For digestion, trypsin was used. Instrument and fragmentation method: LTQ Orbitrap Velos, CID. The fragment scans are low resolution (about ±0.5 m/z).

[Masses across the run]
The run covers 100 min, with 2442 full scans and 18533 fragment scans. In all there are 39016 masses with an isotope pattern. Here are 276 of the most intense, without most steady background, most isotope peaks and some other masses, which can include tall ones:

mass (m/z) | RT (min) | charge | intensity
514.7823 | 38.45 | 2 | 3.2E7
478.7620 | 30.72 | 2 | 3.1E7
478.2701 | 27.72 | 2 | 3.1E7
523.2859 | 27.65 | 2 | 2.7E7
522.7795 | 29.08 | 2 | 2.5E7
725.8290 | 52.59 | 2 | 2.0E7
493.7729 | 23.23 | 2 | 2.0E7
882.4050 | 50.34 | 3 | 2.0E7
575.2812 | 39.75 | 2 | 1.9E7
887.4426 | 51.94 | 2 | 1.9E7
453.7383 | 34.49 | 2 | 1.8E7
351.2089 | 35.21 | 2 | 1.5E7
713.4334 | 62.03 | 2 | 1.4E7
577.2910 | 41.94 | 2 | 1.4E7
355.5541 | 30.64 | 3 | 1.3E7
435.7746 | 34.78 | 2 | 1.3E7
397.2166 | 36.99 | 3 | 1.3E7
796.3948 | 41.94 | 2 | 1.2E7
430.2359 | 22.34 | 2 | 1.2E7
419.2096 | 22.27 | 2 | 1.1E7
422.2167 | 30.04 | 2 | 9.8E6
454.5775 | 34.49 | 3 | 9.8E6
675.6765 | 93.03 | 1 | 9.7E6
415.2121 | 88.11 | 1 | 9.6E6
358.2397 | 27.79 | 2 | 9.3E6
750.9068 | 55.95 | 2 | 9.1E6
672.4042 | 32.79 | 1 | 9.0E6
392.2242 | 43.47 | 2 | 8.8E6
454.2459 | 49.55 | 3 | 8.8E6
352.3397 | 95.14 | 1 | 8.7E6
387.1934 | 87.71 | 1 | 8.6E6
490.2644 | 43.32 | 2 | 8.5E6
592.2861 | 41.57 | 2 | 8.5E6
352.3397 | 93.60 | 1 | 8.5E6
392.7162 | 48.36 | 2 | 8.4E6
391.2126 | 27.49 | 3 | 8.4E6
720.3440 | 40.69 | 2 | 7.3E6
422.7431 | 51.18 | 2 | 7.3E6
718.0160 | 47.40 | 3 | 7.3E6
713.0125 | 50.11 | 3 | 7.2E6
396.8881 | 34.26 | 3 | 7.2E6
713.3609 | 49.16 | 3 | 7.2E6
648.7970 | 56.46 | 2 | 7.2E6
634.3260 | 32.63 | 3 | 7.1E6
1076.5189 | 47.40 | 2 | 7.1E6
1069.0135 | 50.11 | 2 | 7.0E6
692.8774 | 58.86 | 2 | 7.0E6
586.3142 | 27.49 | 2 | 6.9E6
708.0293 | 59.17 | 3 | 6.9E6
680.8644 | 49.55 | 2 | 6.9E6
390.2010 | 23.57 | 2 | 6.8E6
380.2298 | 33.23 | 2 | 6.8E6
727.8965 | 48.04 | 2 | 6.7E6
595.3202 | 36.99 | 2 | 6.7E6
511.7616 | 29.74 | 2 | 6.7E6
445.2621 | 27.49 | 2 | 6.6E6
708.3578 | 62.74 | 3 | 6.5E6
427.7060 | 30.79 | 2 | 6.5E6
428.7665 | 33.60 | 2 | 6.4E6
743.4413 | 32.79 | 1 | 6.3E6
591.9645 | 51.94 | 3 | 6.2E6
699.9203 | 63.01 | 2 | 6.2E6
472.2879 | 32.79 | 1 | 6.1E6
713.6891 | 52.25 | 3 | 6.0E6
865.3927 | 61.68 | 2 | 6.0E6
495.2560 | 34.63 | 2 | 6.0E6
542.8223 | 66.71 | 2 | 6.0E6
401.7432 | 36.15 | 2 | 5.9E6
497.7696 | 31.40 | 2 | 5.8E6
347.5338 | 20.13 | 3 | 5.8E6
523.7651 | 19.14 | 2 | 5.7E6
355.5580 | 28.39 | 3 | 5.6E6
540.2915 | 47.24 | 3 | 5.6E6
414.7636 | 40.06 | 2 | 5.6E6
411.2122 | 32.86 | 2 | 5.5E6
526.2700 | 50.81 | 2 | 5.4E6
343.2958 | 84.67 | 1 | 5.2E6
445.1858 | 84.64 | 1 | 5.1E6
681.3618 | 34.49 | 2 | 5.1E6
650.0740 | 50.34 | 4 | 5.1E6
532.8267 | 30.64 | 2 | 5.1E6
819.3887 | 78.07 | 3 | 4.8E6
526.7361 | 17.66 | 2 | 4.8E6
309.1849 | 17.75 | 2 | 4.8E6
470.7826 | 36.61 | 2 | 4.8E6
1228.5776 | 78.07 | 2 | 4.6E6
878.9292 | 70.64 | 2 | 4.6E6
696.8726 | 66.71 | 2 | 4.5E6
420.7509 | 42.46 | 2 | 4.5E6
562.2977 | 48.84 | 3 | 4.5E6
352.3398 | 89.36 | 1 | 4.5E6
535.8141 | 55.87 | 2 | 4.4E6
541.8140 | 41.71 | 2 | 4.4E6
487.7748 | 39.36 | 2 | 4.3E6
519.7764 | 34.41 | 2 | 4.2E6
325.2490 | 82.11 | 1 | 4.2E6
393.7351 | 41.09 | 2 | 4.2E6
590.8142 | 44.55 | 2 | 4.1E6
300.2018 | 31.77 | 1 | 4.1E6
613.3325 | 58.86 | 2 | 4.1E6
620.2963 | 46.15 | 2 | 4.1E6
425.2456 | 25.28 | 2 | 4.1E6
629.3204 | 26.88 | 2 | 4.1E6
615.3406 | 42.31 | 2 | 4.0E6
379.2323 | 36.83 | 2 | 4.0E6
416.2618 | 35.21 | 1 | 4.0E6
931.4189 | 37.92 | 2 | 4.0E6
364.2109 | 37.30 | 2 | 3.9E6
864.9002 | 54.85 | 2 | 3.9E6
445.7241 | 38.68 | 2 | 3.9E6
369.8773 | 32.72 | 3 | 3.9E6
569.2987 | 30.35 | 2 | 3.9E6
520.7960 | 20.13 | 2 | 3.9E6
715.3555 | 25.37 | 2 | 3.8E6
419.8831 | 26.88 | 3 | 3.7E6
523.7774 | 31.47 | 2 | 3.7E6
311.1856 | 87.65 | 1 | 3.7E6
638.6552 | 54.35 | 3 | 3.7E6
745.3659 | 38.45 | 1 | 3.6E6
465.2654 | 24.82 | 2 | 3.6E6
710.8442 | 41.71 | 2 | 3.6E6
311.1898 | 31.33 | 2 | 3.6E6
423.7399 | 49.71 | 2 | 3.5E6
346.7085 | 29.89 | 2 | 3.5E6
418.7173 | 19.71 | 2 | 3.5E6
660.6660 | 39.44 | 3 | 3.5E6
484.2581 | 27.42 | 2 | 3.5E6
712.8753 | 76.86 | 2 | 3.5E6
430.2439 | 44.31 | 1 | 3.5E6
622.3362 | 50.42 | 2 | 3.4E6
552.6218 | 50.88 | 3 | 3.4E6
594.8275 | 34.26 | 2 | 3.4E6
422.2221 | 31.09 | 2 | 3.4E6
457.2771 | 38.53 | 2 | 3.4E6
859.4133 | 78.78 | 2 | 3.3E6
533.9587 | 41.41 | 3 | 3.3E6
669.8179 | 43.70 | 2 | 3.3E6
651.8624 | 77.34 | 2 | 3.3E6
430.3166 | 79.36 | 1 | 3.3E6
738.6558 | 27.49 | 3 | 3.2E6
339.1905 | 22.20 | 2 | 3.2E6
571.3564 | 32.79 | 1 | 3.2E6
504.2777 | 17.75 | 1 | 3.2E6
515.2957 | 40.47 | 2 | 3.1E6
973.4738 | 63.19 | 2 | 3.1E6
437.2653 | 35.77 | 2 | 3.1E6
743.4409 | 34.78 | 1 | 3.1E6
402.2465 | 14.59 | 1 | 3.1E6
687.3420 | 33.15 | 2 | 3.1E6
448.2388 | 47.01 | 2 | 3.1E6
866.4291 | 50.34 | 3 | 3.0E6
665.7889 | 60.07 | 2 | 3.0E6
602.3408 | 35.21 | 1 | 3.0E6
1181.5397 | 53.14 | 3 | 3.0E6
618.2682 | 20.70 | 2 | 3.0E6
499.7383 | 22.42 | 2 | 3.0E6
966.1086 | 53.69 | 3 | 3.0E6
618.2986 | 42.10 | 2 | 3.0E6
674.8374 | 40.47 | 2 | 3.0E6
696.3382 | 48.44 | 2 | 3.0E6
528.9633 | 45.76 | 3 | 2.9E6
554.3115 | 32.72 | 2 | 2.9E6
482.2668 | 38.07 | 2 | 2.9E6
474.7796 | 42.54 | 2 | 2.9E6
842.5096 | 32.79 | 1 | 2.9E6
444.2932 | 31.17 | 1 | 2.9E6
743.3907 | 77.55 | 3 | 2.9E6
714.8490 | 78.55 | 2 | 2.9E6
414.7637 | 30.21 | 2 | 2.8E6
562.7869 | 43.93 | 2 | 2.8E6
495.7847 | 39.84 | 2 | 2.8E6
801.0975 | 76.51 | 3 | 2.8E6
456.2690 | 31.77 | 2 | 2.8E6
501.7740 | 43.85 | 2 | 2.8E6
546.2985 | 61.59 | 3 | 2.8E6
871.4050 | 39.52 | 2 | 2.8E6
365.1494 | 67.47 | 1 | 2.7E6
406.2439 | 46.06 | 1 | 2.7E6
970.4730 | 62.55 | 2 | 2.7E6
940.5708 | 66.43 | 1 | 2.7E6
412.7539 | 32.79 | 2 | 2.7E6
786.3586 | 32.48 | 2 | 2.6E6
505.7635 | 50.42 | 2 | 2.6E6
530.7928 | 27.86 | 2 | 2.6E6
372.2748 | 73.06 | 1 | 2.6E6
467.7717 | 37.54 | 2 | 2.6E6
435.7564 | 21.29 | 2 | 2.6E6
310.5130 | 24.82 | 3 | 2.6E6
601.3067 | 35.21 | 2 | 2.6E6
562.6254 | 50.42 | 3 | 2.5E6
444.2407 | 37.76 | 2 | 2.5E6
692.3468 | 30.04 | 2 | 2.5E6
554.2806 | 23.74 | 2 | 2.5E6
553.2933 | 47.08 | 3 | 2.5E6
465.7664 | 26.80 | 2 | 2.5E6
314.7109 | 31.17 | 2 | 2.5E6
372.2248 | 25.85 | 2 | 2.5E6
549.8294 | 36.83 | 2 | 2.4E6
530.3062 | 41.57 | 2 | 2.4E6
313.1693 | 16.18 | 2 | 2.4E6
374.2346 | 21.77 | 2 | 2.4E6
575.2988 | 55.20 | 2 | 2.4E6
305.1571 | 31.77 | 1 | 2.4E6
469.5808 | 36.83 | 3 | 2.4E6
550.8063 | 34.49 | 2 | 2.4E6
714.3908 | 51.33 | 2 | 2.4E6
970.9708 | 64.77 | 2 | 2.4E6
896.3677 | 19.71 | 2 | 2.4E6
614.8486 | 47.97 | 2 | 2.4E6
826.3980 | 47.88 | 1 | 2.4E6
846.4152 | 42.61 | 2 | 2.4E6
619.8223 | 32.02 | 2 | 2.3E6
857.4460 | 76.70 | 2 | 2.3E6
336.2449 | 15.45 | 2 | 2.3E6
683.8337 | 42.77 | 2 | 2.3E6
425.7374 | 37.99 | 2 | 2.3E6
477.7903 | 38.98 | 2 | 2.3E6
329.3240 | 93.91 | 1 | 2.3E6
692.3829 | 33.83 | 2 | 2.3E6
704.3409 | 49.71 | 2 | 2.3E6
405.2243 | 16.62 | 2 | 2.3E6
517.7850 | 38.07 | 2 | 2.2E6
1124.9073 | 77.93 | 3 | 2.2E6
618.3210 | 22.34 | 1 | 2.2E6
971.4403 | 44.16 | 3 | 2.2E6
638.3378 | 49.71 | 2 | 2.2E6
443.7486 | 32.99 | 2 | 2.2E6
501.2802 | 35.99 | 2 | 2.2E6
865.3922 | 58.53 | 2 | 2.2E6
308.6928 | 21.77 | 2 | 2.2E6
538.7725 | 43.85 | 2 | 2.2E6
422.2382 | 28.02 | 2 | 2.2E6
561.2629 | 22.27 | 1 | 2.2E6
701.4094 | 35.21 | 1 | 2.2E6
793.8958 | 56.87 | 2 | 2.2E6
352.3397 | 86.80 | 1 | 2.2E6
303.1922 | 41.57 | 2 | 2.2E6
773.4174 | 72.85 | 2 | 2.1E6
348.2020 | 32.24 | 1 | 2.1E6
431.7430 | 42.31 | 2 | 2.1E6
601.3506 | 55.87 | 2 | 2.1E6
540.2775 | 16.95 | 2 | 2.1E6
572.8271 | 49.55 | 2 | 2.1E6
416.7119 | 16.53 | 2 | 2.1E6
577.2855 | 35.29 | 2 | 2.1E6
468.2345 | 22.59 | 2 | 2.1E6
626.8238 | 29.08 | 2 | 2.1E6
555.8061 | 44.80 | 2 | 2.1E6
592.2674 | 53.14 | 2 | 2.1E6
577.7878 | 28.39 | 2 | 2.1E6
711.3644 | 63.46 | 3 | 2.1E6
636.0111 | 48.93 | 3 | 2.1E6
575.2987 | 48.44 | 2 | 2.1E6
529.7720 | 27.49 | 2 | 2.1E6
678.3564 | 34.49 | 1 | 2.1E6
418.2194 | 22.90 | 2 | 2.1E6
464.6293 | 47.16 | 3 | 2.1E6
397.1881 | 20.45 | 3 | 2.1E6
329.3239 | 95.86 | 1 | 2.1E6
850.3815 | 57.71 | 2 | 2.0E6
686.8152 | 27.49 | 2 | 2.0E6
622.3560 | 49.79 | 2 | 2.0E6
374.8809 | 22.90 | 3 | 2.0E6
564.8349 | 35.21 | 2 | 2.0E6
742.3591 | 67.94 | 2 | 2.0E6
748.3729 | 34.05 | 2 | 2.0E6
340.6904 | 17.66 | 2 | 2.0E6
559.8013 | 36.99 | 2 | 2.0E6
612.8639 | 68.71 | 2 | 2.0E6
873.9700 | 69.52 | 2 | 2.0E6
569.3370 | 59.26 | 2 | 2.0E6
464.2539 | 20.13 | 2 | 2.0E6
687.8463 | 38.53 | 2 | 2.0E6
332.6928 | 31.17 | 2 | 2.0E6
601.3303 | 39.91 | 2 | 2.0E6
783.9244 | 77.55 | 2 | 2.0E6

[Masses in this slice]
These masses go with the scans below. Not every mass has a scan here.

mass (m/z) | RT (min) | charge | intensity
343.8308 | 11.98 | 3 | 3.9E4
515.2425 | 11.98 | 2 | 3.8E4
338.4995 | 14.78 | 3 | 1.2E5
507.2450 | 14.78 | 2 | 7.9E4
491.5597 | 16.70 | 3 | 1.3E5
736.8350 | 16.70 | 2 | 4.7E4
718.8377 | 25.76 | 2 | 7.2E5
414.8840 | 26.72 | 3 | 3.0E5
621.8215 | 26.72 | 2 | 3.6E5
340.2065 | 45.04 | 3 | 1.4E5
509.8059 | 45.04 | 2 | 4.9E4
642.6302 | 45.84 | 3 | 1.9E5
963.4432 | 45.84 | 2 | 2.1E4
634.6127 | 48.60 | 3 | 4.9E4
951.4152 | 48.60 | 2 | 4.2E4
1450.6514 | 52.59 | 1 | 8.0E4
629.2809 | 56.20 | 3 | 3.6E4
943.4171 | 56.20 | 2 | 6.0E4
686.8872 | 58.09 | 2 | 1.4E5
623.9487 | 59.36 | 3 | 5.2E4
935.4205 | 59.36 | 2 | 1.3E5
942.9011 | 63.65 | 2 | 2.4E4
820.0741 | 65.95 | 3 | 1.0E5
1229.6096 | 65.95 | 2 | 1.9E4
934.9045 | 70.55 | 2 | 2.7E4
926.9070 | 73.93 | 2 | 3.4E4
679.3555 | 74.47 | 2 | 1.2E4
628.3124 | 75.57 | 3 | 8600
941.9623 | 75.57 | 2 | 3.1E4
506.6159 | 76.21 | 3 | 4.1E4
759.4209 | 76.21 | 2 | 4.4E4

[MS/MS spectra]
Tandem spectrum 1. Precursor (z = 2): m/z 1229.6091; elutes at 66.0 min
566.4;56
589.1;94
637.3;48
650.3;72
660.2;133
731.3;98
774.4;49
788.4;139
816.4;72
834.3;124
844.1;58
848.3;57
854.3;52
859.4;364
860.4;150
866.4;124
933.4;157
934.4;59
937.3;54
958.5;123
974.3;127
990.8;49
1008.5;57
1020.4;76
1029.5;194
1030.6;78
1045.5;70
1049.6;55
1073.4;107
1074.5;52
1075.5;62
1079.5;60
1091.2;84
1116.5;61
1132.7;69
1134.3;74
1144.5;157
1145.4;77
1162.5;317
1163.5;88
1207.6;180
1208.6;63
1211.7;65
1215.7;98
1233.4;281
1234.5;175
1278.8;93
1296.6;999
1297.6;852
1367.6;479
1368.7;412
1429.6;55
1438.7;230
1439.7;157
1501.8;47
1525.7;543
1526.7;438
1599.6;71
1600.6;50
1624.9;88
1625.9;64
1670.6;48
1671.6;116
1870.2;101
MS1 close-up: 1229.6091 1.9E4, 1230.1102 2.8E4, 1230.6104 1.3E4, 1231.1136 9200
Explained peaks:
589.1: y7
660.2: y8 +A
731.3: y9 +A
788.4: y10 +G
859.4: y11 +A
958.5: y12 +V
1029.5: y13 +A
1296.6: y16 +APV
1367.6: y17 +A
1438.7: y18 +A
1525.7: y19 +S
1624.9: y20 +V
1008.5: y23²⁺ +EFD
834.3: b7
933.4: b8 +V
1020.4: b9 +S
1091.2: b10 +A
1162.5: b11 +A
1233.4: b12 +A
1429.6: b14 +PV
1207.6: y15-H2O
816.4: b7-H2O
1073.4: b10-H2O
1144.5: b11-H2O
860.4: y11 M+1
934.4: b8 M+1
1030.6: y13 M+1
1074.5: b10-H2O M+1
1163.5: b11 M+1
1234.5: b12 M+1
1297.6: y16 M+1
1368.7: y17 M+1
1439.7: y18 M+1
1526.7: y19 M+1
1625.9: y20 M+1
Peptide: AIEEEFDVSAAAPVAVAGAAGGDAAAK [99%]

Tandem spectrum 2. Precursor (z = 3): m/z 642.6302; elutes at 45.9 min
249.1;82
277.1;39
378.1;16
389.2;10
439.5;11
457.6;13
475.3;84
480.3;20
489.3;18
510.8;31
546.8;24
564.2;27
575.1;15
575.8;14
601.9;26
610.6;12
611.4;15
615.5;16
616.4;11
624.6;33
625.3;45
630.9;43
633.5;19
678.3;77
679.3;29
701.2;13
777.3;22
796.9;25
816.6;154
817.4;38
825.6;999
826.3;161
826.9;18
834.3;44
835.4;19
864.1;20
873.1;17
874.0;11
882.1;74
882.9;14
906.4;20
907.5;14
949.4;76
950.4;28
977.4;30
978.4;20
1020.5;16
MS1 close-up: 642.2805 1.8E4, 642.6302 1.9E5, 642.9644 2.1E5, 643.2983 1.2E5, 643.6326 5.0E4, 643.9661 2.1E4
Explained peaks:
564.2: y5
678.3: y6 +N
777.3: y7 +V
834.3: y8 +G
949.4: y9 +N[Deamidated]
475.3: y9²⁺
510.8: y10²⁺ +A
796.9: y16²⁺
825.6: y17²⁺ +G
277.1: b2 +YL
906.4: b9
977.4: b10 +A
546.8: b11²⁺ +N[Deamidated]
624.6: b13²⁺ +GV
816.6: y17-H2O²⁺
480.3: b10-H2O²⁺
249.1: a2
679.3: y6 M+1
835.4: y8 M+1
907.5: b9 M+1
950.4: y9 M+1
978.4: b10 M+1
Peptide: YLGGSHGSFAN[Deamidated]GVNWSSGK [98%]

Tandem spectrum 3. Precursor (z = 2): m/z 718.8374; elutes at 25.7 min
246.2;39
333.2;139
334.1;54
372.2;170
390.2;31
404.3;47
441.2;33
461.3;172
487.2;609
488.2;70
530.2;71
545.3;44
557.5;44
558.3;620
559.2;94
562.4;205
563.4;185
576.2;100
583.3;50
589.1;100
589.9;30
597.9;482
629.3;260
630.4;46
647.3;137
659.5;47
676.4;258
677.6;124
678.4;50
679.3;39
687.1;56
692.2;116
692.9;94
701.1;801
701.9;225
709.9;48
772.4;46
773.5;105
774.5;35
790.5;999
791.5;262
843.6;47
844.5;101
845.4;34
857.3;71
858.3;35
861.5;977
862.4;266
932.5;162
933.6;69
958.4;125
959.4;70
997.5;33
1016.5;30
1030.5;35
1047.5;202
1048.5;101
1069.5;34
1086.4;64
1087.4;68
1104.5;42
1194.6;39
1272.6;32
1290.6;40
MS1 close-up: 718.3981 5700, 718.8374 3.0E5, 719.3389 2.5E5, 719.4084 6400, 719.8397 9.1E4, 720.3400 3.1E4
Explained peaks:
246.2: y2 +VK
404.3: y4 +SA
461.3: y5 +G
562.4: y6 +T
676.4: y7 +N
790.5: y8 +N
861.5: y9 +A
932.5: y10 +A
1047.5: y11 +D
1194.6: y12 +M[Oxidation]
597.9: y12²⁺
390.2: b3 +EIM[Oxidation]
576.2: b5 +DA
647.3: b6 +A
545.3: y6-NH3
772.4: y8-H2O
773.5: y8-NH3
843.6: y9-H2O
844.5: y9-NH3
1030.5: y11-NH3
372.2: b3-H2O
487.2: b4-H2O
558.3: b5-H2O
629.3: b6-H2O
857.3: b8-H2O
958.4: b9-H2O
1016.5: b10-NH3
1272.6: b13-H2O
709.9: precursor-H2O²⁺
559.2: b5-H2O M+1
630.4: b6-H2O M+1
677.6: y7 M+1
774.5: y8-NH3 M+1
791.5: y8 M+1
845.4: y9-NH3 M+1
862.4: y9 M+1
933.6: y10 M+1
1048.5: y11 M+1
Peptide: EIM[Oxidation]DAANNTGSAVK [90%]; else EIM[Oxidation]DAANNTGASVK [10%]
The order of two neighbouring residues is in doubt.

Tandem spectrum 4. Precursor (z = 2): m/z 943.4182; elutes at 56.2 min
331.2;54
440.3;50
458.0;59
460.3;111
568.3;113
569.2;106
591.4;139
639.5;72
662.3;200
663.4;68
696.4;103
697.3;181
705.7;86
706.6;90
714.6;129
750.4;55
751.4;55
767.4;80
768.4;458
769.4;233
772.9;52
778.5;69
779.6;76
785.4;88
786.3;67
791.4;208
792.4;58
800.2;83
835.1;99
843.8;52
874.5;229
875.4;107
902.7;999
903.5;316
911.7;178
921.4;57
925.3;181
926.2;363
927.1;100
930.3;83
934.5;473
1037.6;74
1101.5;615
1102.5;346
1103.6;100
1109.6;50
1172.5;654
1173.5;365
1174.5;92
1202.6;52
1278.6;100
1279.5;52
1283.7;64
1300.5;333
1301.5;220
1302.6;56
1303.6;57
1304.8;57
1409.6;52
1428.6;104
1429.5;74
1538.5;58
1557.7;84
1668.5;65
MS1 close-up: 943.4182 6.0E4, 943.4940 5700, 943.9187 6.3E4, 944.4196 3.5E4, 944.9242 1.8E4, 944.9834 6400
Explained peaks:
331.2: y3 +LAK
460.3: y4 +E
591.4: y5 +M
662.3: y6 +A
791.4: y7 +E
1101.5: y9 +YM[Oxidation]
1172.5: y10 +A
1300.5: y11 +Q
1428.6: y12 +Q
1557.7: y13 +E
779.6: y13²⁺
843.8: y14²⁺ +E
785.4: b7
921.4: y8-NH3
1283.7: y11-NH3
440.3: b4-H2O
568.3: b5-H2O
696.4: b6-H2O
697.3: b6-NH3
767.4: b7-H2O
768.4: b7-NH3
1409.6: b12-NH3
1538.5: b13-NH3
934.5: precursor-H2O²⁺
663.4: y6 M+1
769.4: b7-NH3 M+1
792.4: y7 M+1
1102.5: y9 M+1
1173.5: y10 M+1
1301.5: y11 M+1
1429.5: y12 M+1
Peptide: QAEEQQAYM[Oxidation]EAMELAK [99%]

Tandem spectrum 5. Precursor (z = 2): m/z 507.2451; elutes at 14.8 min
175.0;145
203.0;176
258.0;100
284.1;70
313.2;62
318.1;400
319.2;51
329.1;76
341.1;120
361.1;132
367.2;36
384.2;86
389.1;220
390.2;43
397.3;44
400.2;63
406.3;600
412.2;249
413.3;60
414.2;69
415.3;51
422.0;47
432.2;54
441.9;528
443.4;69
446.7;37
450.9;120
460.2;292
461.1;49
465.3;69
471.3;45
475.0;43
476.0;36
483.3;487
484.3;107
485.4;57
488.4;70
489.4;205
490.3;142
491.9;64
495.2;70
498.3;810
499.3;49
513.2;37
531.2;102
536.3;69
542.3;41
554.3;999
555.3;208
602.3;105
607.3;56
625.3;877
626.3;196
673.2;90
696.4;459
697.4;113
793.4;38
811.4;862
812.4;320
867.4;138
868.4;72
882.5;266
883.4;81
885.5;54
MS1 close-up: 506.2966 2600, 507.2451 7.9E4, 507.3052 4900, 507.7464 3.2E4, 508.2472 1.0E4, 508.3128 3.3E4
Explained peaks:
284.1: y2 +HK
341.1: y3 +G
412.2: y4 +A
483.3: y5 +A
554.3: y6 +A
625.3: y7 +A
313.2: y7²⁺
696.4: y8 +A
811.4: y9 +D
406.3: y9²⁺
882.5: y10 +A
441.9: y10²⁺
203.0: b2 +MA
318.1: b3 +D
389.1: b4 +A
460.2: b5 +A
531.2: b6 +A
602.3: b7 +A
673.2: b8 +A
867.4: b10 +GH
465.3: y5-H2O
536.3: y6-H2O
607.3: y7-H2O
793.4: y9-H2O
513.2: b6-H2O
175.0: a2
361.1: a4
432.2: a5
498.3: precursor-H2O²⁺
390.2: b4 M+1
413.3: y4 M+1
461.1: b5 M+1
484.3: y5 M+1
555.3: y6 M+1
626.3: y7 M+1
697.4: y8 M+1
812.4: y9 M+1
868.4: b10 M+1
883.4: y10 M+1
Peptide: MADAAAAAGHK [99%]

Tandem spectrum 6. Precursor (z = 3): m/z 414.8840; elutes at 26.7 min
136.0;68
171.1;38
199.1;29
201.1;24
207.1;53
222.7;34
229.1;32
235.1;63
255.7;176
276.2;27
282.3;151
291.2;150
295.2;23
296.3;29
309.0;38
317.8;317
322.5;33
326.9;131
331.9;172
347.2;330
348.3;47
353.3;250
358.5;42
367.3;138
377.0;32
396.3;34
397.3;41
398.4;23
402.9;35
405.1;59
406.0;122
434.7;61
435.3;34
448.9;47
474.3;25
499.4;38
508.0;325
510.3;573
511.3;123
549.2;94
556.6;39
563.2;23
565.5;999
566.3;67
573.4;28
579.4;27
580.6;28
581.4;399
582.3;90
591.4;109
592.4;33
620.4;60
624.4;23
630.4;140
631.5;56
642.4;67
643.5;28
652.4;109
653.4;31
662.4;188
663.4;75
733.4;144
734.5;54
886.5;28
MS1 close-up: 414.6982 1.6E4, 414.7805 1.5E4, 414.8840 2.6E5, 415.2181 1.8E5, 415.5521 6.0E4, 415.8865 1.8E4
Explained peaks:
276.2: y2 +EK
347.2: y3 +A
510.3: y4 +Y
255.7: y4²⁺
581.4: y5 +A
291.2: y5²⁺
652.4: y6 +A
326.9: y6²⁺
886.5: y8 +YA
508.0: y9²⁺ +K
565.5: y10²⁺ +D
229.1: b2 +LD
591.4: b5 +KYA
296.3: b5²⁺
662.4: b6 +A
331.9: b6²⁺
733.4: b7 +A
367.3: b7²⁺
448.9: b8²⁺ +Y
549.2: b10²⁺ +AE
282.3: y5-H2O²⁺
317.8: y6-H2O²⁺
353.3: y7-H2O²⁺
573.4: b5-H2O
201.1: a2
136.0: immonium Y
511.3: y4 M+1
582.3: y5 M+1
592.4: b5 M+1
653.4: y6 M+1
663.4: b6 M+1
734.5: b7 M+1
Peptide: LDKYAAAYAEK [99%]

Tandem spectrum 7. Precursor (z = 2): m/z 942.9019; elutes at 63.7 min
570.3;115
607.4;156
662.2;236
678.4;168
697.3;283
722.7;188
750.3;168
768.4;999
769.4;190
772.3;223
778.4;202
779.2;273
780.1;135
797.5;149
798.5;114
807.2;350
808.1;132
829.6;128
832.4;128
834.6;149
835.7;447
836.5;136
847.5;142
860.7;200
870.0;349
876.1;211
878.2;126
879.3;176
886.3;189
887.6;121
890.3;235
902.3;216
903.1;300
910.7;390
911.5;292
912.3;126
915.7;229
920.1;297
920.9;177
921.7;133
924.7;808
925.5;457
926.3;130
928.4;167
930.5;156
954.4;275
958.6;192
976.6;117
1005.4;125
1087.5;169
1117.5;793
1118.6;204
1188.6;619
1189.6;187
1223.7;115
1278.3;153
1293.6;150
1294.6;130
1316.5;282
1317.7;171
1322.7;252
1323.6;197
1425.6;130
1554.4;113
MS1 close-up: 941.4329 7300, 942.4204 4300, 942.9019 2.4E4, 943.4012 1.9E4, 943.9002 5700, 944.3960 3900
Explained peaks:
607.4: y5
678.4: y6 +A
807.2: y7 +E
954.4: y8 +M[Oxidation]
1117.5: y9 +Y
1188.6: y10 +A
1316.5: y11 +Q
697.3: b6
768.4: b7 +A
1425.6: b12
1554.4: b13 +E
750.3: b7-H2O
769.4: b7 M+1
808.1: y7 M+1
1118.6: y9 M+1
1189.6: y10 M+1
1317.7: y11 M+1
Peptide: [Gln->pyro-Glu]-QAEEQQAYM[Oxidation]EAM[Oxidation]ELAK [99%]

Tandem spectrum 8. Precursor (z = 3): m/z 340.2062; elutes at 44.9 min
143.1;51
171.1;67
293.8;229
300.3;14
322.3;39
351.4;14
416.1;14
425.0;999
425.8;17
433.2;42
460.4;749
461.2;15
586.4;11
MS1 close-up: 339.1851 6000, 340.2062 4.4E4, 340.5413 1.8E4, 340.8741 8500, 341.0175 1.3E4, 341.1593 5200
Explained peaks:
586.4: y5
293.8: y5²⁺
425.0: y7²⁺ +FD
460.4: y8²⁺ +A
171.1: b2 +VA
433.2: b4 +FD
143.1: a2
Peptide: VAFDLGLRK [99%]

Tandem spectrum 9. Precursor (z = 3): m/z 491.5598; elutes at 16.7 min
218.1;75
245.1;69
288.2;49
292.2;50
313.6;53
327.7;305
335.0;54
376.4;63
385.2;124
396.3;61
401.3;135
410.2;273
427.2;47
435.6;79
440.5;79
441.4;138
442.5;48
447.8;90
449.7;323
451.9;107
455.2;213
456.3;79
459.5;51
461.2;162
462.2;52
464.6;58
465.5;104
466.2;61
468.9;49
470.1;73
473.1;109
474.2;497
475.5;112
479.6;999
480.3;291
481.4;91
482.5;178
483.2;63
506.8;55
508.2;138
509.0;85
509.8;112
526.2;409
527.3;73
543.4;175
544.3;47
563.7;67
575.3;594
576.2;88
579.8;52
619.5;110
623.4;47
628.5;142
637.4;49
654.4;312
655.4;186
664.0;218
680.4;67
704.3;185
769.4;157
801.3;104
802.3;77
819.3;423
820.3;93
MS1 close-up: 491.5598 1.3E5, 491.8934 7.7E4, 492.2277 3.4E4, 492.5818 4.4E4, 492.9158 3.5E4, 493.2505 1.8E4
Explained peaks:
218.1: y2 +AK
461.2: y4 +NE
575.3: y5 +N
288.2: y5²⁺
704.3: y6 +E
819.3: y7 +D
410.2: y7²⁺
474.2: y8²⁺ +Q
509.8: y9²⁺ +A
292.2: b2 +KY
455.2: b3 +Y
526.2: b4 +A
654.4: b5 +Q
327.7: b5²⁺
769.4: b6 +D
385.2: b6²⁺
449.7: b7²⁺ +E
506.8: b8²⁺ +N
628.5: b10²⁺ +NE
801.3: y7-H2O
401.3: y7-H2O²⁺
508.2: b4-H2O
637.4: b5-NH3
619.5: b10-H2O²⁺
427.2: a3
664.0: b11²⁺ or y11-H2O²⁺
456.3: b3 M+1
462.2: y4 M+1
527.3: b4 M+1
576.2: y5 M+1
820.3: y7 M+1
Peptide: KYYAQDENNEAK [99%]

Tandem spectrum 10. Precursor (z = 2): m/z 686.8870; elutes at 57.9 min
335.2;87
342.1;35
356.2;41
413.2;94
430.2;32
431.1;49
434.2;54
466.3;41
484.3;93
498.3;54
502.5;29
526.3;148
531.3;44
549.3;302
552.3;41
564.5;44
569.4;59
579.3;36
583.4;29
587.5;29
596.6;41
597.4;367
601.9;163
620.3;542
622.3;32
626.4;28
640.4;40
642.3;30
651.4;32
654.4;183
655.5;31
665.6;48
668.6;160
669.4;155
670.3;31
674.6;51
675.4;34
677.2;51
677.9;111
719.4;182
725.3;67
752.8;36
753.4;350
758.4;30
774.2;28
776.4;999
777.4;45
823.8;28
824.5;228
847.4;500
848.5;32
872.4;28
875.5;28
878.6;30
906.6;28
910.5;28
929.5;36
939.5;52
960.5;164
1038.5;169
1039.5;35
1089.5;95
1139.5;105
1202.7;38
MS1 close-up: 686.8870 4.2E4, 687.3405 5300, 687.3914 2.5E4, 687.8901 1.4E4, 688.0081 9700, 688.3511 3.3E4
Explained peaks:
335.2: y3 +TSK
434.2: y4 +V
549.3: y5 +D
620.3: y6 +A
719.4: y7 +V
776.4: y8 +G
847.4: y9 +A
960.5: y10 +L
1089.5: y11 +E
1202.7: y12 +I
601.9: y12²⁺
651.4: y13²⁺ +V
413.2: b4
526.3: b5 +L
597.4: b6 +A
654.4: b7 +G
753.4: b8 +V
824.5: b9 +A
939.5: b10 +D
1038.5: b11 +V
1139.5: b12 +T
531.3: y5-H2O
758.4: y8-H2O
579.3: b6-H2O
498.3: a5
569.4: a6
626.4: a7
677.9: precursor-H2O²⁺
655.5: b7 M+1
777.4: y8 M+1
848.5: y9 M+1
1039.5: b11 M+1
Peptide: AVIELAGVADVTSK [99%]

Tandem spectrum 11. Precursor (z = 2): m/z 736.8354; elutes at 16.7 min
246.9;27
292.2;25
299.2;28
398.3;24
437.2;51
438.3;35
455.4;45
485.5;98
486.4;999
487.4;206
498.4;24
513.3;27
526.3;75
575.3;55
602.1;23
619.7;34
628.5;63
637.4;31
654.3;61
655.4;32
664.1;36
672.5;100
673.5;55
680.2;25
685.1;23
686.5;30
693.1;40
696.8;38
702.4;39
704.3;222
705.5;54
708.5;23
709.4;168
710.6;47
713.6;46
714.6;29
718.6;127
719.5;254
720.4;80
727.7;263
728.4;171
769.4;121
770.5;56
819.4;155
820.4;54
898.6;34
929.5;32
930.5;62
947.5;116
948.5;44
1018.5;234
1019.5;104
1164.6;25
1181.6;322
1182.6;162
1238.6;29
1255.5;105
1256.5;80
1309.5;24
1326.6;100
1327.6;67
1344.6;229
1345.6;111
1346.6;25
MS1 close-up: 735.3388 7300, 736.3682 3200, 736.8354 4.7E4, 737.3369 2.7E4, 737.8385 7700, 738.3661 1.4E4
Same neutral mass as scan 9, at another charge and at about the same time. The peaks in common include scan 9's b2, b3, b4, b5, b6, y5, y6 and y7.
Explained peaks:
575.3: y5
704.3: y6 +E
819.4: y7 +D
947.5: y8 +Q
1018.5: y9 +A
1181.6: y10 +Y
1344.6: y11 +Y
292.2: b2 +KY
455.4: b3 +Y
526.3: b4 +A
654.3: b5 +Q
769.4: b6 +D
898.6: b7 +E
1255.5: b10 +NNE
1326.6: b11 +A
929.5: y8-H2O
1164.6: y10-NH3
437.2: b3-H2O
637.4: b5-NH3
1238.6: b10-NH3
1309.5: b11-NH3
498.4: a4
727.7: precursor-H2O²⁺
655.4: b5 M+1
705.5: y6 M+1
770.5: b6 M+1
820.4: y7 M+1
948.5: y8 M+1
1019.5: y9 M+1
1182.6: y10 M+1
1256.5: b10 M+1
1345.6: y11 M+1
Peptide: KYYAQDENNEAK [99%]

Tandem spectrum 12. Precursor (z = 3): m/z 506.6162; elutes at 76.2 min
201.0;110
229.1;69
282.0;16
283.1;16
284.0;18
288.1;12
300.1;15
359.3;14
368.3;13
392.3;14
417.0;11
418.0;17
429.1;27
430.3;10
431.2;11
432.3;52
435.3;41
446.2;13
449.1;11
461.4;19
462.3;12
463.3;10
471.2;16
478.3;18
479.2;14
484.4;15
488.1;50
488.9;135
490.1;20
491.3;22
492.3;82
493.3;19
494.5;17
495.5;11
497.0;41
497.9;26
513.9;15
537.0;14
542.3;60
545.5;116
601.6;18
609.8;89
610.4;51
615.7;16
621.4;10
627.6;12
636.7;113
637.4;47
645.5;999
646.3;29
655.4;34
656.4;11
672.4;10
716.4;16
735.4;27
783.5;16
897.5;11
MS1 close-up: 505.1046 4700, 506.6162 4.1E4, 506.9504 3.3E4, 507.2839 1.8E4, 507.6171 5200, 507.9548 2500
Explained peaks:
435.3: y3 +FIR
492.3: y4 +G
735.4: y6 +NE
432.3: y7²⁺ +K
488.9: y8²⁺ +L
545.5: y9²⁺ +I
609.8: y10²⁺ +E
645.5: y11²⁺ +A
229.1: b2 +DI
429.1: b4 +AE
655.4: b6 +IL
201.0: a2
636.7: y11-H2O²⁺ or y11-NH3²⁺
430.3: b4 M+1
493.3: y4 M+1
656.4: b6 M+1
Peptide: DIAEILKNEGFIR [99%]

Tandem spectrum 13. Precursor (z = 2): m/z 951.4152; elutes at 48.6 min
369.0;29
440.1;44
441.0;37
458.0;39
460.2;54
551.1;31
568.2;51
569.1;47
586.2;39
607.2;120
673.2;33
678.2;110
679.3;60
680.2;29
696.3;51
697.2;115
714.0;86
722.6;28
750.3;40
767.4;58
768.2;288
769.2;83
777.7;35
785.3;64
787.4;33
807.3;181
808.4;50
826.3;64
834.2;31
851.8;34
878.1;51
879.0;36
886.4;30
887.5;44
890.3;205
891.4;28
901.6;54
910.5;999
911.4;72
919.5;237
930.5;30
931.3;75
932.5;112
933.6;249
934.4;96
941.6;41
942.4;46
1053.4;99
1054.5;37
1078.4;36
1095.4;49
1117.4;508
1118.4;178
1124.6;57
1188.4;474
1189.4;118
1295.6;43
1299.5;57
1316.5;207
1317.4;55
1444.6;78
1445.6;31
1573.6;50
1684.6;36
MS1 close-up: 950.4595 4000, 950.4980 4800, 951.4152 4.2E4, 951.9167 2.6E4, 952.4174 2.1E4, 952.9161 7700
Against scan 4, this peptide measures about 15.99 Da heavier. Recurring here: that scan's b7 and y4. Shifted by that mass: scan 4's y5 to 607.2, y6 to 678.2, y7 to 807.3, y9 to 1117.4, y10 to 1188.4.
Explained peaks:
460.2: y4
607.2: y5 +M[Oxidation]
678.2: y6 +A
807.3: y7 +E
1117.4: y9 +YM[Oxidation]
1188.4: y10 +A
1316.5: y11 +Q
1444.6: y12 +Q
1573.6: y13 +E
787.4: y13²⁺
851.8: y14²⁺ +E
887.5: y15²⁺ +A
458.0: b4
586.2: b5 +Q
785.3: b7 +QA
1095.4: b9 +YM[Oxidation]
1295.6: b11 +EA
1684.6: b14 +M[Oxidation]EL
1299.5: y11-NH3
440.1: b4-H2O
568.2: b5-H2O
696.3: b6-H2O
697.2: b6-NH3
767.4: b7-H2O
768.2: b7-NH3
931.3: b8-NH3
1078.4: b9-NH3
714.0: y12-H2O²⁺ or b6
942.4: precursor-H2O²⁺
679.3: y6 M+1
769.2: b7-NH3 M+1
808.4: y7 M+1
1118.4: y9 M+1
1189.4: y10 M+1
1317.4: y11 M+1
1445.6: y12 M+1
Peptide: QAEEQQAYM[Oxidation]EAM[Oxidation]ELAK [99%]

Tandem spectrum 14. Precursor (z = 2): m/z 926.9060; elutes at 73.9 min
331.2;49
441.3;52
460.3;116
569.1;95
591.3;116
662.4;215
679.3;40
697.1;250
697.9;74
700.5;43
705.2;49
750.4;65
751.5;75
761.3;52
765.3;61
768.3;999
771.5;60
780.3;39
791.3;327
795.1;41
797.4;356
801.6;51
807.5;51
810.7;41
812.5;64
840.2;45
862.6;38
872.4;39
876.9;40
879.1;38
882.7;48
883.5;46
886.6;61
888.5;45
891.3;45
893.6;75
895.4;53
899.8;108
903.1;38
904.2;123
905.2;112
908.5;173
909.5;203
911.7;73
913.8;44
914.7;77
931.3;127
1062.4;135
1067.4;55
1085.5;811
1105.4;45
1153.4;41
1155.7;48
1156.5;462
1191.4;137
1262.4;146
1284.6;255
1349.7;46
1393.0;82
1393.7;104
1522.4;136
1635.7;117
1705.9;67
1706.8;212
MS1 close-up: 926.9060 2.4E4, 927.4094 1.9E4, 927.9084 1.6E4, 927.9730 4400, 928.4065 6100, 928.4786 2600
Relative to scan 7, this peptide measures about 31.99 Da lighter. The peaks in common include scan 7's b6 and b7. Moved by the same mass: that scan's b12 to 1393.7, y9 to 1085.5, y10 to 1156.5, y11 to 1284.6.
Explained peaks:
331.2: y3 +LAK
460.3: y4 +E
591.3: y5 +M
662.4: y6 +A
791.3: y7 +E
1085.5: y9 +YM
1156.5: y10 +A
1284.6: y11 +Q
771.5: y13²⁺ +EQ
441.3: b4
569.1: b5 +Q
697.1: b6 +Q
768.3: b7 +A
931.3: b8 +Y
1062.4: b9 +M
1191.4: b10 +E
1262.4: b11 +A
1393.7: b12 +M
1635.7: b14 +EL
1706.8: b15 +A
679.3: b6-H2O
750.4: b7-H2O
Peptide: [Gln->pyro-Glu]-QAEEQQAYMEAMELAK [99%]

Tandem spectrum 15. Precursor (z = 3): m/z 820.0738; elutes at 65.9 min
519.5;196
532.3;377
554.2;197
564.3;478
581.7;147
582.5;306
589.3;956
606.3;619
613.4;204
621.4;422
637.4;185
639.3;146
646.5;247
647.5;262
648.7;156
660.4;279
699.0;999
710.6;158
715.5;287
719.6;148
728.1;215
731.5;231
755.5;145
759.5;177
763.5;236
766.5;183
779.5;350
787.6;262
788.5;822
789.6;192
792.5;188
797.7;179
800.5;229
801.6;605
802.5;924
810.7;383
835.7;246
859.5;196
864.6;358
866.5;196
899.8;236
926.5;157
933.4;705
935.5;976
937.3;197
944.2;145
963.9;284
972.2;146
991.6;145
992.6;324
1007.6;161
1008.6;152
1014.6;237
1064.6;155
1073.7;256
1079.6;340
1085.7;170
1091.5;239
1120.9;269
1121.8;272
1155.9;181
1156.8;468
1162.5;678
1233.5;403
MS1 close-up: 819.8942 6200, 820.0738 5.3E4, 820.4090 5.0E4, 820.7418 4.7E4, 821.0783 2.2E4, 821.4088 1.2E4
Same neutral mass as scan 1, at another charge and at about the same time. Shared peaks include that scan's b10, b11, b12, y7, y8, y9, y10 and y11.
Explained peaks:
532.3: y6
589.3: y7 +G
660.4: y8 +A
731.5: y9 +A
788.5: y10 +G
859.5: y11 +A
613.4: y15²⁺
763.5: y19²⁺
944.2: y22²⁺ +FDV
933.4: b8
1091.5: b10 +SA
1162.5: b11 +A
1233.5: b12 +A
715.5: b14²⁺ +PV
800.5: b16²⁺ +AV
864.6: b18²⁺ +AG
935.5: b20²⁺ +AA
963.9: b21²⁺ +G
992.6: b22²⁺ +G
1085.7: b24²⁺ +DA
1156.8: b26²⁺ +AA
554.2: b5-H2O
926.5: b20-H2O²⁺
789.6: y10 M+1
Peptide: AIEEEFDVSAAAPVAVAGAAGGDAAAK [99%]

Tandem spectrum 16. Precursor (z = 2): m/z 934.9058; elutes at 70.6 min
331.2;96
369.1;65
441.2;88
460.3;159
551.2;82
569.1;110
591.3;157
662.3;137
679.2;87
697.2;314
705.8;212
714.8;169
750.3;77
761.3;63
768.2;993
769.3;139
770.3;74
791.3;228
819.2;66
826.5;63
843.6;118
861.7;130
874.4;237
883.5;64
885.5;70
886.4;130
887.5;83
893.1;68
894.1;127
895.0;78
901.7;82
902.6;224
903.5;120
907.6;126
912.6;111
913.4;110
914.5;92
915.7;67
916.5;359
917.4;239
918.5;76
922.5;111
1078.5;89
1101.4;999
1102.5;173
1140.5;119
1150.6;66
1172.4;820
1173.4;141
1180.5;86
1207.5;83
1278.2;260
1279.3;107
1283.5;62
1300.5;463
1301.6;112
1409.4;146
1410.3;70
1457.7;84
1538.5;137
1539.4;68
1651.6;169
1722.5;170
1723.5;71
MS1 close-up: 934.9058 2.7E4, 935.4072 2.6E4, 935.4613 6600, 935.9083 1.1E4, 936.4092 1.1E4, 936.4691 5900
Compared with scan 7, this peptide measures about 15.99 Da lighter. The peaks in common include scan 7's b6 and b7. Shifted by that mass: scan 7's b12 to 1409.4, b13 to 1538.5, y5 to 591.3, y6 to 662.3, y7 to 791.3.
Explained peaks:
331.2: y3 +LAK
460.3: y4 +E
591.3: y5 +M
662.3: y6 +A
791.3: y7 +E
1101.4: y9 +YM[Oxidation]
1172.4: y10 +A
1300.5: y11 +Q
714.8: y12²⁺ +Q
441.2: b4
569.1: b5 +Q
697.2: b6 +Q
768.2: b7 +A
1207.5: b10 +YM[Oxidation]E
1409.4: b12 +AM
1538.5: b13 +E
1651.6: b14 +L
1283.5: y11-NH3
679.2: b6-H2O
750.3: b7-H2O
551.2: b5-H2O or y9²⁺
769.3: b7 M+1
1102.5: y9 M+1
1173.4: y10 M+1
1301.6: y11 M+1
1410.3: b12 M+1
1539.4: b13 M+1
Peptide: [Gln->pyro-Glu]-QAEEQQAYM[Oxidation]EAMELAK [99%]

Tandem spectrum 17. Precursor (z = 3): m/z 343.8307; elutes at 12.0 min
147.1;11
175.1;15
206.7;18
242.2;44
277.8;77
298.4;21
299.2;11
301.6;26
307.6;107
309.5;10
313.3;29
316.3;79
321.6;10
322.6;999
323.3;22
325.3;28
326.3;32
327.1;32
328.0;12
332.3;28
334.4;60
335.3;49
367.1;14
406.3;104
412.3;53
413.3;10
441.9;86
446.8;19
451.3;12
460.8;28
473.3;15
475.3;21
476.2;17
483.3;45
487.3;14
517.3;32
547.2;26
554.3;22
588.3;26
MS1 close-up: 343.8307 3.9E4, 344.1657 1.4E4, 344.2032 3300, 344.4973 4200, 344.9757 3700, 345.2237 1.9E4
Relative to scan 5, the neutral mass is about 15.99 Da heavier. The peaks in common include scan 5's y4, y5, y6, y7²⁺, y9²⁺ and y10²⁺. Shifted by that mass: scan 5's b6 to 547.2.
Explained peaks:
412.3: y4
483.3: y5 +A
242.2: y5²⁺
554.3: y6 +A
277.8: y6²⁺
313.3: y7²⁺ +A
406.3: y9²⁺ +DA
441.9: y10²⁺ +A
547.2: b6
413.3: y4 M+1
Peptide: M[Oxidation]ADAAAAAGHK [99%]

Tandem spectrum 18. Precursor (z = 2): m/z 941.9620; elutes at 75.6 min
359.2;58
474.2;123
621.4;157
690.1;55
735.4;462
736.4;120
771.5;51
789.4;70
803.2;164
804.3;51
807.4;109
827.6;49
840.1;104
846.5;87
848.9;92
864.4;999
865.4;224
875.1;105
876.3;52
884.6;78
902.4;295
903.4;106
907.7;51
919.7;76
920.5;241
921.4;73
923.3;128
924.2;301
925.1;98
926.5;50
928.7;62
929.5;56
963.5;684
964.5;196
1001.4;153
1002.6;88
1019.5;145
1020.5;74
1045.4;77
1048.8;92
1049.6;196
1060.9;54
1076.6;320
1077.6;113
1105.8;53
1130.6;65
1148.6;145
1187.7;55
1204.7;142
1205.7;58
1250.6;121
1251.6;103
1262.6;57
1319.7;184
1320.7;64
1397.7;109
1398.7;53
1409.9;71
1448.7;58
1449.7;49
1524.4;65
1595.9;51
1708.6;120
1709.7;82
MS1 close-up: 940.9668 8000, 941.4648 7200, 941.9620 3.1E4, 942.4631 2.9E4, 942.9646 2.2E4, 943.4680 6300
Explained peaks:
359.2: y3 +ALR
474.2: y4 +D
621.4: y5 +F
735.4: y6 +N
864.4: y7 +E
963.5: y8 +V
1076.6: y9 +L
1204.7: y10 +Q
1319.7: y11 +D
1448.7: y12 +E
848.9: y14²⁺ +FT
807.4: b7
920.5: b8 +L
1019.5: b9 +V
1148.6: b10 +E
1262.6: b11 +N
1595.9: b14 +FDA
846.5: y7-H2O
1187.7: y10-NH3
840.1: y14-H2O²⁺
789.4: b7-H2O
902.4: b8-H2O
1001.4: b9-H2O
1130.6: b10-H2O
736.4: y6 M+1
865.4: y7 M+1
903.4: b8-H2O M+1
921.4: b8 M+1
964.5: y8 M+1
1002.6: b9-H2O M+1
1020.5: b9 M+1
1077.6: y9 M+1
1205.7: y10 M+1
1320.7: y11 M+1
1449.7: y12 M+1
Peptide: VSFTEDQLVENFDALR [99%]

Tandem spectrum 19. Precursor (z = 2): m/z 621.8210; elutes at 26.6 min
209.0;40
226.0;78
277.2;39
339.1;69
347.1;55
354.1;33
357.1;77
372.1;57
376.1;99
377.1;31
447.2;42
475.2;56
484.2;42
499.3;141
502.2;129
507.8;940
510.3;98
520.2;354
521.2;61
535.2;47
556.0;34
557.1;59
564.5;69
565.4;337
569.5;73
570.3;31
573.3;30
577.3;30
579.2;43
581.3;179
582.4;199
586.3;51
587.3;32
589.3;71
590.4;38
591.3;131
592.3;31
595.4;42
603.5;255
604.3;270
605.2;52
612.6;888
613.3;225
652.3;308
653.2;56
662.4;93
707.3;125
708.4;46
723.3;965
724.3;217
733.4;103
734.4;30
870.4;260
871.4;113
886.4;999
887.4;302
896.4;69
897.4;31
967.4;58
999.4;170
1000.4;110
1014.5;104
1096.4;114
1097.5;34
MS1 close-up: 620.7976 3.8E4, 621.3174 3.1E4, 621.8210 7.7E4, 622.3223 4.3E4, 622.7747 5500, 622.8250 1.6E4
The same neutral mass as scan 6, in a different charge state and at about the same time. Recurring here: that scan's b7, y3, y4, y5, y6, y8, y9²⁺ and y10²⁺.
Explained peaks:
347.1: y3 +AEK
510.3: y4 +Y
581.3: y5 +A
652.3: y6 +A
723.3: y7 +A
886.4: y8 +Y
1014.5: y9 +K
507.8: y9²⁺
565.4: y10²⁺ +D
357.1: b3 +LDK
520.2: b4 +Y
591.3: b5 +A
662.4: b6 +A
733.4: b7 +A
896.4: b8 +Y
967.4: b9 +A
1096.4: b10 +E
339.1: b3-H2O
502.2: b4-H2O
573.3: b5-H2O
612.6: precursor-H2O²⁺
521.2: b4 M+1
592.3: b5 M+1
653.2: y6 M+1
724.3: y7 M+1
734.4: b7 M+1
887.4: y8 M+1
897.4: b8 M+1
1097.5: b10 M+1
Peptide: LDKYAAAYAEK [99%]

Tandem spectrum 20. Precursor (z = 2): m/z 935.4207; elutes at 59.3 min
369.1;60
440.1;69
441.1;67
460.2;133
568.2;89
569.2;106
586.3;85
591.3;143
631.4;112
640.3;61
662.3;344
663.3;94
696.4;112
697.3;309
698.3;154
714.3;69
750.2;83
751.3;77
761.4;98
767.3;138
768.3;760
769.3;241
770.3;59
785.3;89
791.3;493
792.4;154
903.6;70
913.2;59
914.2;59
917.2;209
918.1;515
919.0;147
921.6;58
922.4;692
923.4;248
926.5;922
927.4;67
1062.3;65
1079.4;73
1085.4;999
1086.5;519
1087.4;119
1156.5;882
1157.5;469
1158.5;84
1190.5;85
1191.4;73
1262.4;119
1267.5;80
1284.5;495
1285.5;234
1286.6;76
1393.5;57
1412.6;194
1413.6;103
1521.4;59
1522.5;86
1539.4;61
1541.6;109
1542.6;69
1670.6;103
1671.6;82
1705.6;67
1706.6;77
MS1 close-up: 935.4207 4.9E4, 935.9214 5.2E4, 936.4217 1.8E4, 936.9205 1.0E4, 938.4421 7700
Compared with scan 4, this peptide measures about 15.99 Da lighter. Shared peaks include scan 4's b7, y4, y5, y6 and y7. Moved by the same mass: that scan's y9 to 1085.4, y10 to 1156.5, y11 to 1284.5, y12 to 1412.6, y13 to 1541.6.
Explained peaks:
460.2: y4
591.3: y5 +M
662.3: y6 +A
791.3: y7 +E
922.4: y8 +M
1085.4: y9 +Y
1156.5: y10 +A
1284.5: y11 +Q
1412.6: y12 +Q
1541.6: y13 +E
1670.6: y14 +E
586.3: b5
714.3: b6 +Q
785.3: b7 +A
1079.4: b9 +YM
1539.4: b13
1267.5: y11-NH3
440.1: b4-H2O
568.2: b5-H2O
569.2: b5-NH3
696.4: b6-H2O
767.3: b7-H2O
768.3: b7-NH3
1062.3: b9-NH3
1190.5: b10-H2O
1262.4: b11-NH3
1393.5: b12-NH3
1521.4: b13-H2O
1522.5: b13-NH3
1705.6: b15-H2O
1706.6: b15-NH3
926.5: precursor-H2O²⁺
663.3: y6 M+1
769.3: b7-NH3 M+1
792.4: y7 M+1
923.4: y8 M+1
1086.5: y9 M+1
1157.5: y10 M+1
1285.5: y11 M+1
1413.6: y12 M+1
1542.6: y13 M+1
1671.6: y14 M+1
Peptide: QAEEQQAYMEAMELAK [99%]

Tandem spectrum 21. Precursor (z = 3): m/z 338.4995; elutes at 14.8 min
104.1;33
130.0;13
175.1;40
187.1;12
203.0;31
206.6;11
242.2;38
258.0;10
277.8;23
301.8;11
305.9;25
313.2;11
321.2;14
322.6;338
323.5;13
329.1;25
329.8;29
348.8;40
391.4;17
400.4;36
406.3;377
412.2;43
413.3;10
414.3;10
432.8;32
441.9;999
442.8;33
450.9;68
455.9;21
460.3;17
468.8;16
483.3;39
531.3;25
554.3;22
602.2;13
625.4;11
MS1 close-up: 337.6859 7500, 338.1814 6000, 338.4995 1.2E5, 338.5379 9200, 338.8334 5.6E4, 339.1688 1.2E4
Same neutral mass as scan 5, at another charge and at about the same time. The peaks in common include scan 5's b2, b6, b7, y4, y5, y6, y9²⁺ and y10²⁺.
Explained peaks:
412.2: y4
483.3: y5 +A
242.2: y5²⁺
554.3: y6 +A
277.8: y6²⁺
348.8: y8²⁺ +AA
406.3: y9²⁺ +D
441.9: y10²⁺ +A
203.0: b2 +MA
531.3: b6
602.2: b7 +A
432.8: y10-H2O²⁺
175.1: a2
413.3: y4 M+1
Peptide: MADAAAAAGHK [99%]

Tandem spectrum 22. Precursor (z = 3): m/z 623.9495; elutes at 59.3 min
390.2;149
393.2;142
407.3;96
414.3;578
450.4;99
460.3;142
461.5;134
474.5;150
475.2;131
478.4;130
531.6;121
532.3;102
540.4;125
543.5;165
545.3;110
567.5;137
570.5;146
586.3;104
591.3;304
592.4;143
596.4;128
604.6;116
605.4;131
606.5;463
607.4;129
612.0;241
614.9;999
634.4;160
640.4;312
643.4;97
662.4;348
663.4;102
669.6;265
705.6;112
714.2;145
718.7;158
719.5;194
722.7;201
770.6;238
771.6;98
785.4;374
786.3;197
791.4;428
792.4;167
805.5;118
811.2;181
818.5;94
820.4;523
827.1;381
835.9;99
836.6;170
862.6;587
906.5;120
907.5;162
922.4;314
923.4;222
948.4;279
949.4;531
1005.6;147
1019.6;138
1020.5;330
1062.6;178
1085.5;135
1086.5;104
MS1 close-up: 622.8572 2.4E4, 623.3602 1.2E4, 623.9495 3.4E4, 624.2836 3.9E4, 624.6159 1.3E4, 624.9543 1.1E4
The same neutral mass as scan 20, at another charge and at about the same time. Shared peaks include scan 20's b5, b7, y4, y5, y6, y7, y8 and y9.
Explained peaks:
460.3: y4
591.3: y5 +M
662.4: y6 +A
791.4: y7 +E
922.4: y8 +M
1085.5: y9 +Y
543.5: y9²⁺
835.9: y14²⁺
586.3: b5
785.4: b7 +QA
948.4: b8 +Y
540.4: b9²⁺ +M
640.4: b11²⁺ +EA
770.6: b13²⁺ +ME
827.1: b14²⁺ +L
862.6: b15²⁺ +A
592.4: y5 M+1
663.4: y6 M+1
786.3: b7 M+1
792.4: y7 M+1
923.4: y8 M+1
1086.5: y9 M+1
Peptide: QAEEQQAYMEAMELAK [99%]

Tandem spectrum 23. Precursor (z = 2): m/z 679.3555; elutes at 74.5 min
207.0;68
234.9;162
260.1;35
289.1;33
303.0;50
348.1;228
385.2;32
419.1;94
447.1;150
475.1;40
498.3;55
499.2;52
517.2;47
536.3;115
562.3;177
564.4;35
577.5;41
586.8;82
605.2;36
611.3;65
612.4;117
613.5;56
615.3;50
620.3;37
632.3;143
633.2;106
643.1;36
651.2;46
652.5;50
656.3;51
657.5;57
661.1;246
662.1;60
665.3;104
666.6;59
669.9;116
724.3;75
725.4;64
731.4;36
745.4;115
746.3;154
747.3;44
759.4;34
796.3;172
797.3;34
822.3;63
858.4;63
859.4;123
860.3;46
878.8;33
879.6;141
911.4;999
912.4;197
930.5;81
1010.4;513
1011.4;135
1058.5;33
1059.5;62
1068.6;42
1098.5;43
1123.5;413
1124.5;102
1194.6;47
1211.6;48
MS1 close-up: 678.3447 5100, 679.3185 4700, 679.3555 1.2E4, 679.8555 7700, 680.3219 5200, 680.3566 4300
Explained peaks:
260.1: y2 +LK
536.3: y4 +YI
665.3: y5 +E
796.3: y6 +M
911.4: y7 +D
1010.4: y8 +V
1123.5: y9 +L
1194.6: y10 +A
234.9: b2 +YA
348.1: b3 +L
447.1: b4 +V
822.3: b7 +DME
1098.5: b9 +YI
1211.6: b10 +L
207.0: a2
419.1: a4
562.3: y9²⁺ or b5
797.3: y6 M+1
912.4: y7 M+1
1011.4: y8 M+1
1124.5: y9 M+1
Peptide: YALVDMEYILK [99%]

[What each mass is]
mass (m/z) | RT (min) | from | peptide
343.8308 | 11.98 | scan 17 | M[Oxidation]ADAAAAAGHK
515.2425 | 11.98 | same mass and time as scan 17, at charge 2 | M[Oxidation]ADAAAAAGHK
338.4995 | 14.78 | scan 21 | MADAAAAAGHK
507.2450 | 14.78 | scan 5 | MADAAAAAGHK
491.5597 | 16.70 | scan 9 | KYYAQDENNEAK
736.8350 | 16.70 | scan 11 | KYYAQDENNEAK
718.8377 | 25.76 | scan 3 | EIM[Oxidation]DAANNTGSAVK
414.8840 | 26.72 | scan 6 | LDKYAAAYAEK
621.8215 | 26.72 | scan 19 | LDKYAAAYAEK
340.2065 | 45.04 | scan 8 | VAFDLGLRK
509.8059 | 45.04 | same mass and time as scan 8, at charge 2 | VAFDLGLRK
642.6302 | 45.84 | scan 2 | YLGGSHGSFAN[Deamidated]GVNWSSGK
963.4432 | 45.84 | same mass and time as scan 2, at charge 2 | YLGGSHGSFAN[Deamidated]GVNWSSGK
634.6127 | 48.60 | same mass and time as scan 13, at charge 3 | QAEEQQAYM[Oxidation]EAM[Oxidation]ELAK
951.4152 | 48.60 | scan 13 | QAEEQQAYM[Oxidation]EAM[Oxidation]ELAK
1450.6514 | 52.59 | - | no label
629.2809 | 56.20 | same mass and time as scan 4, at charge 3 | QAEEQQAYM[Oxidation]EAMELAK
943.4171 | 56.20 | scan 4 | QAEEQQAYM[Oxidation]EAMELAK
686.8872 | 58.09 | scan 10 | AVIELAGVADVTSK
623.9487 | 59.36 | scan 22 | QAEEQQAYMEAMELAK
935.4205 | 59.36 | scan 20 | QAEEQQAYMEAMELAK
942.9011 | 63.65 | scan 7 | [Gln->pyro-Glu]-QAEEQQAYM[Oxidation]EAM[Oxidation]ELAK
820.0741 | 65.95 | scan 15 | AIEEEFDVSAAAPVAVAGAAGGDAAAK
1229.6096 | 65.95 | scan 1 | AIEEEFDVSAAAPVAVAGAAGGDAAAK
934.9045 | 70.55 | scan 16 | [Gln->pyro-Glu]-QAEEQQAYM[Oxidation]EAMELAK
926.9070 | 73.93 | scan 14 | [Gln->pyro-Glu]-QAEEQQAYMEAMELAK
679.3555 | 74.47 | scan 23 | YALVDMEYILK
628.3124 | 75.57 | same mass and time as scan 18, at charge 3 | VSFTEDQLVENFDALR
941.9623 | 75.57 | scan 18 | VSFTEDQLVENFDALR
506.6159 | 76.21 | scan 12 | DIAEILKNEGFIR
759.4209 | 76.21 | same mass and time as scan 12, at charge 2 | DIAEILKNEGFIR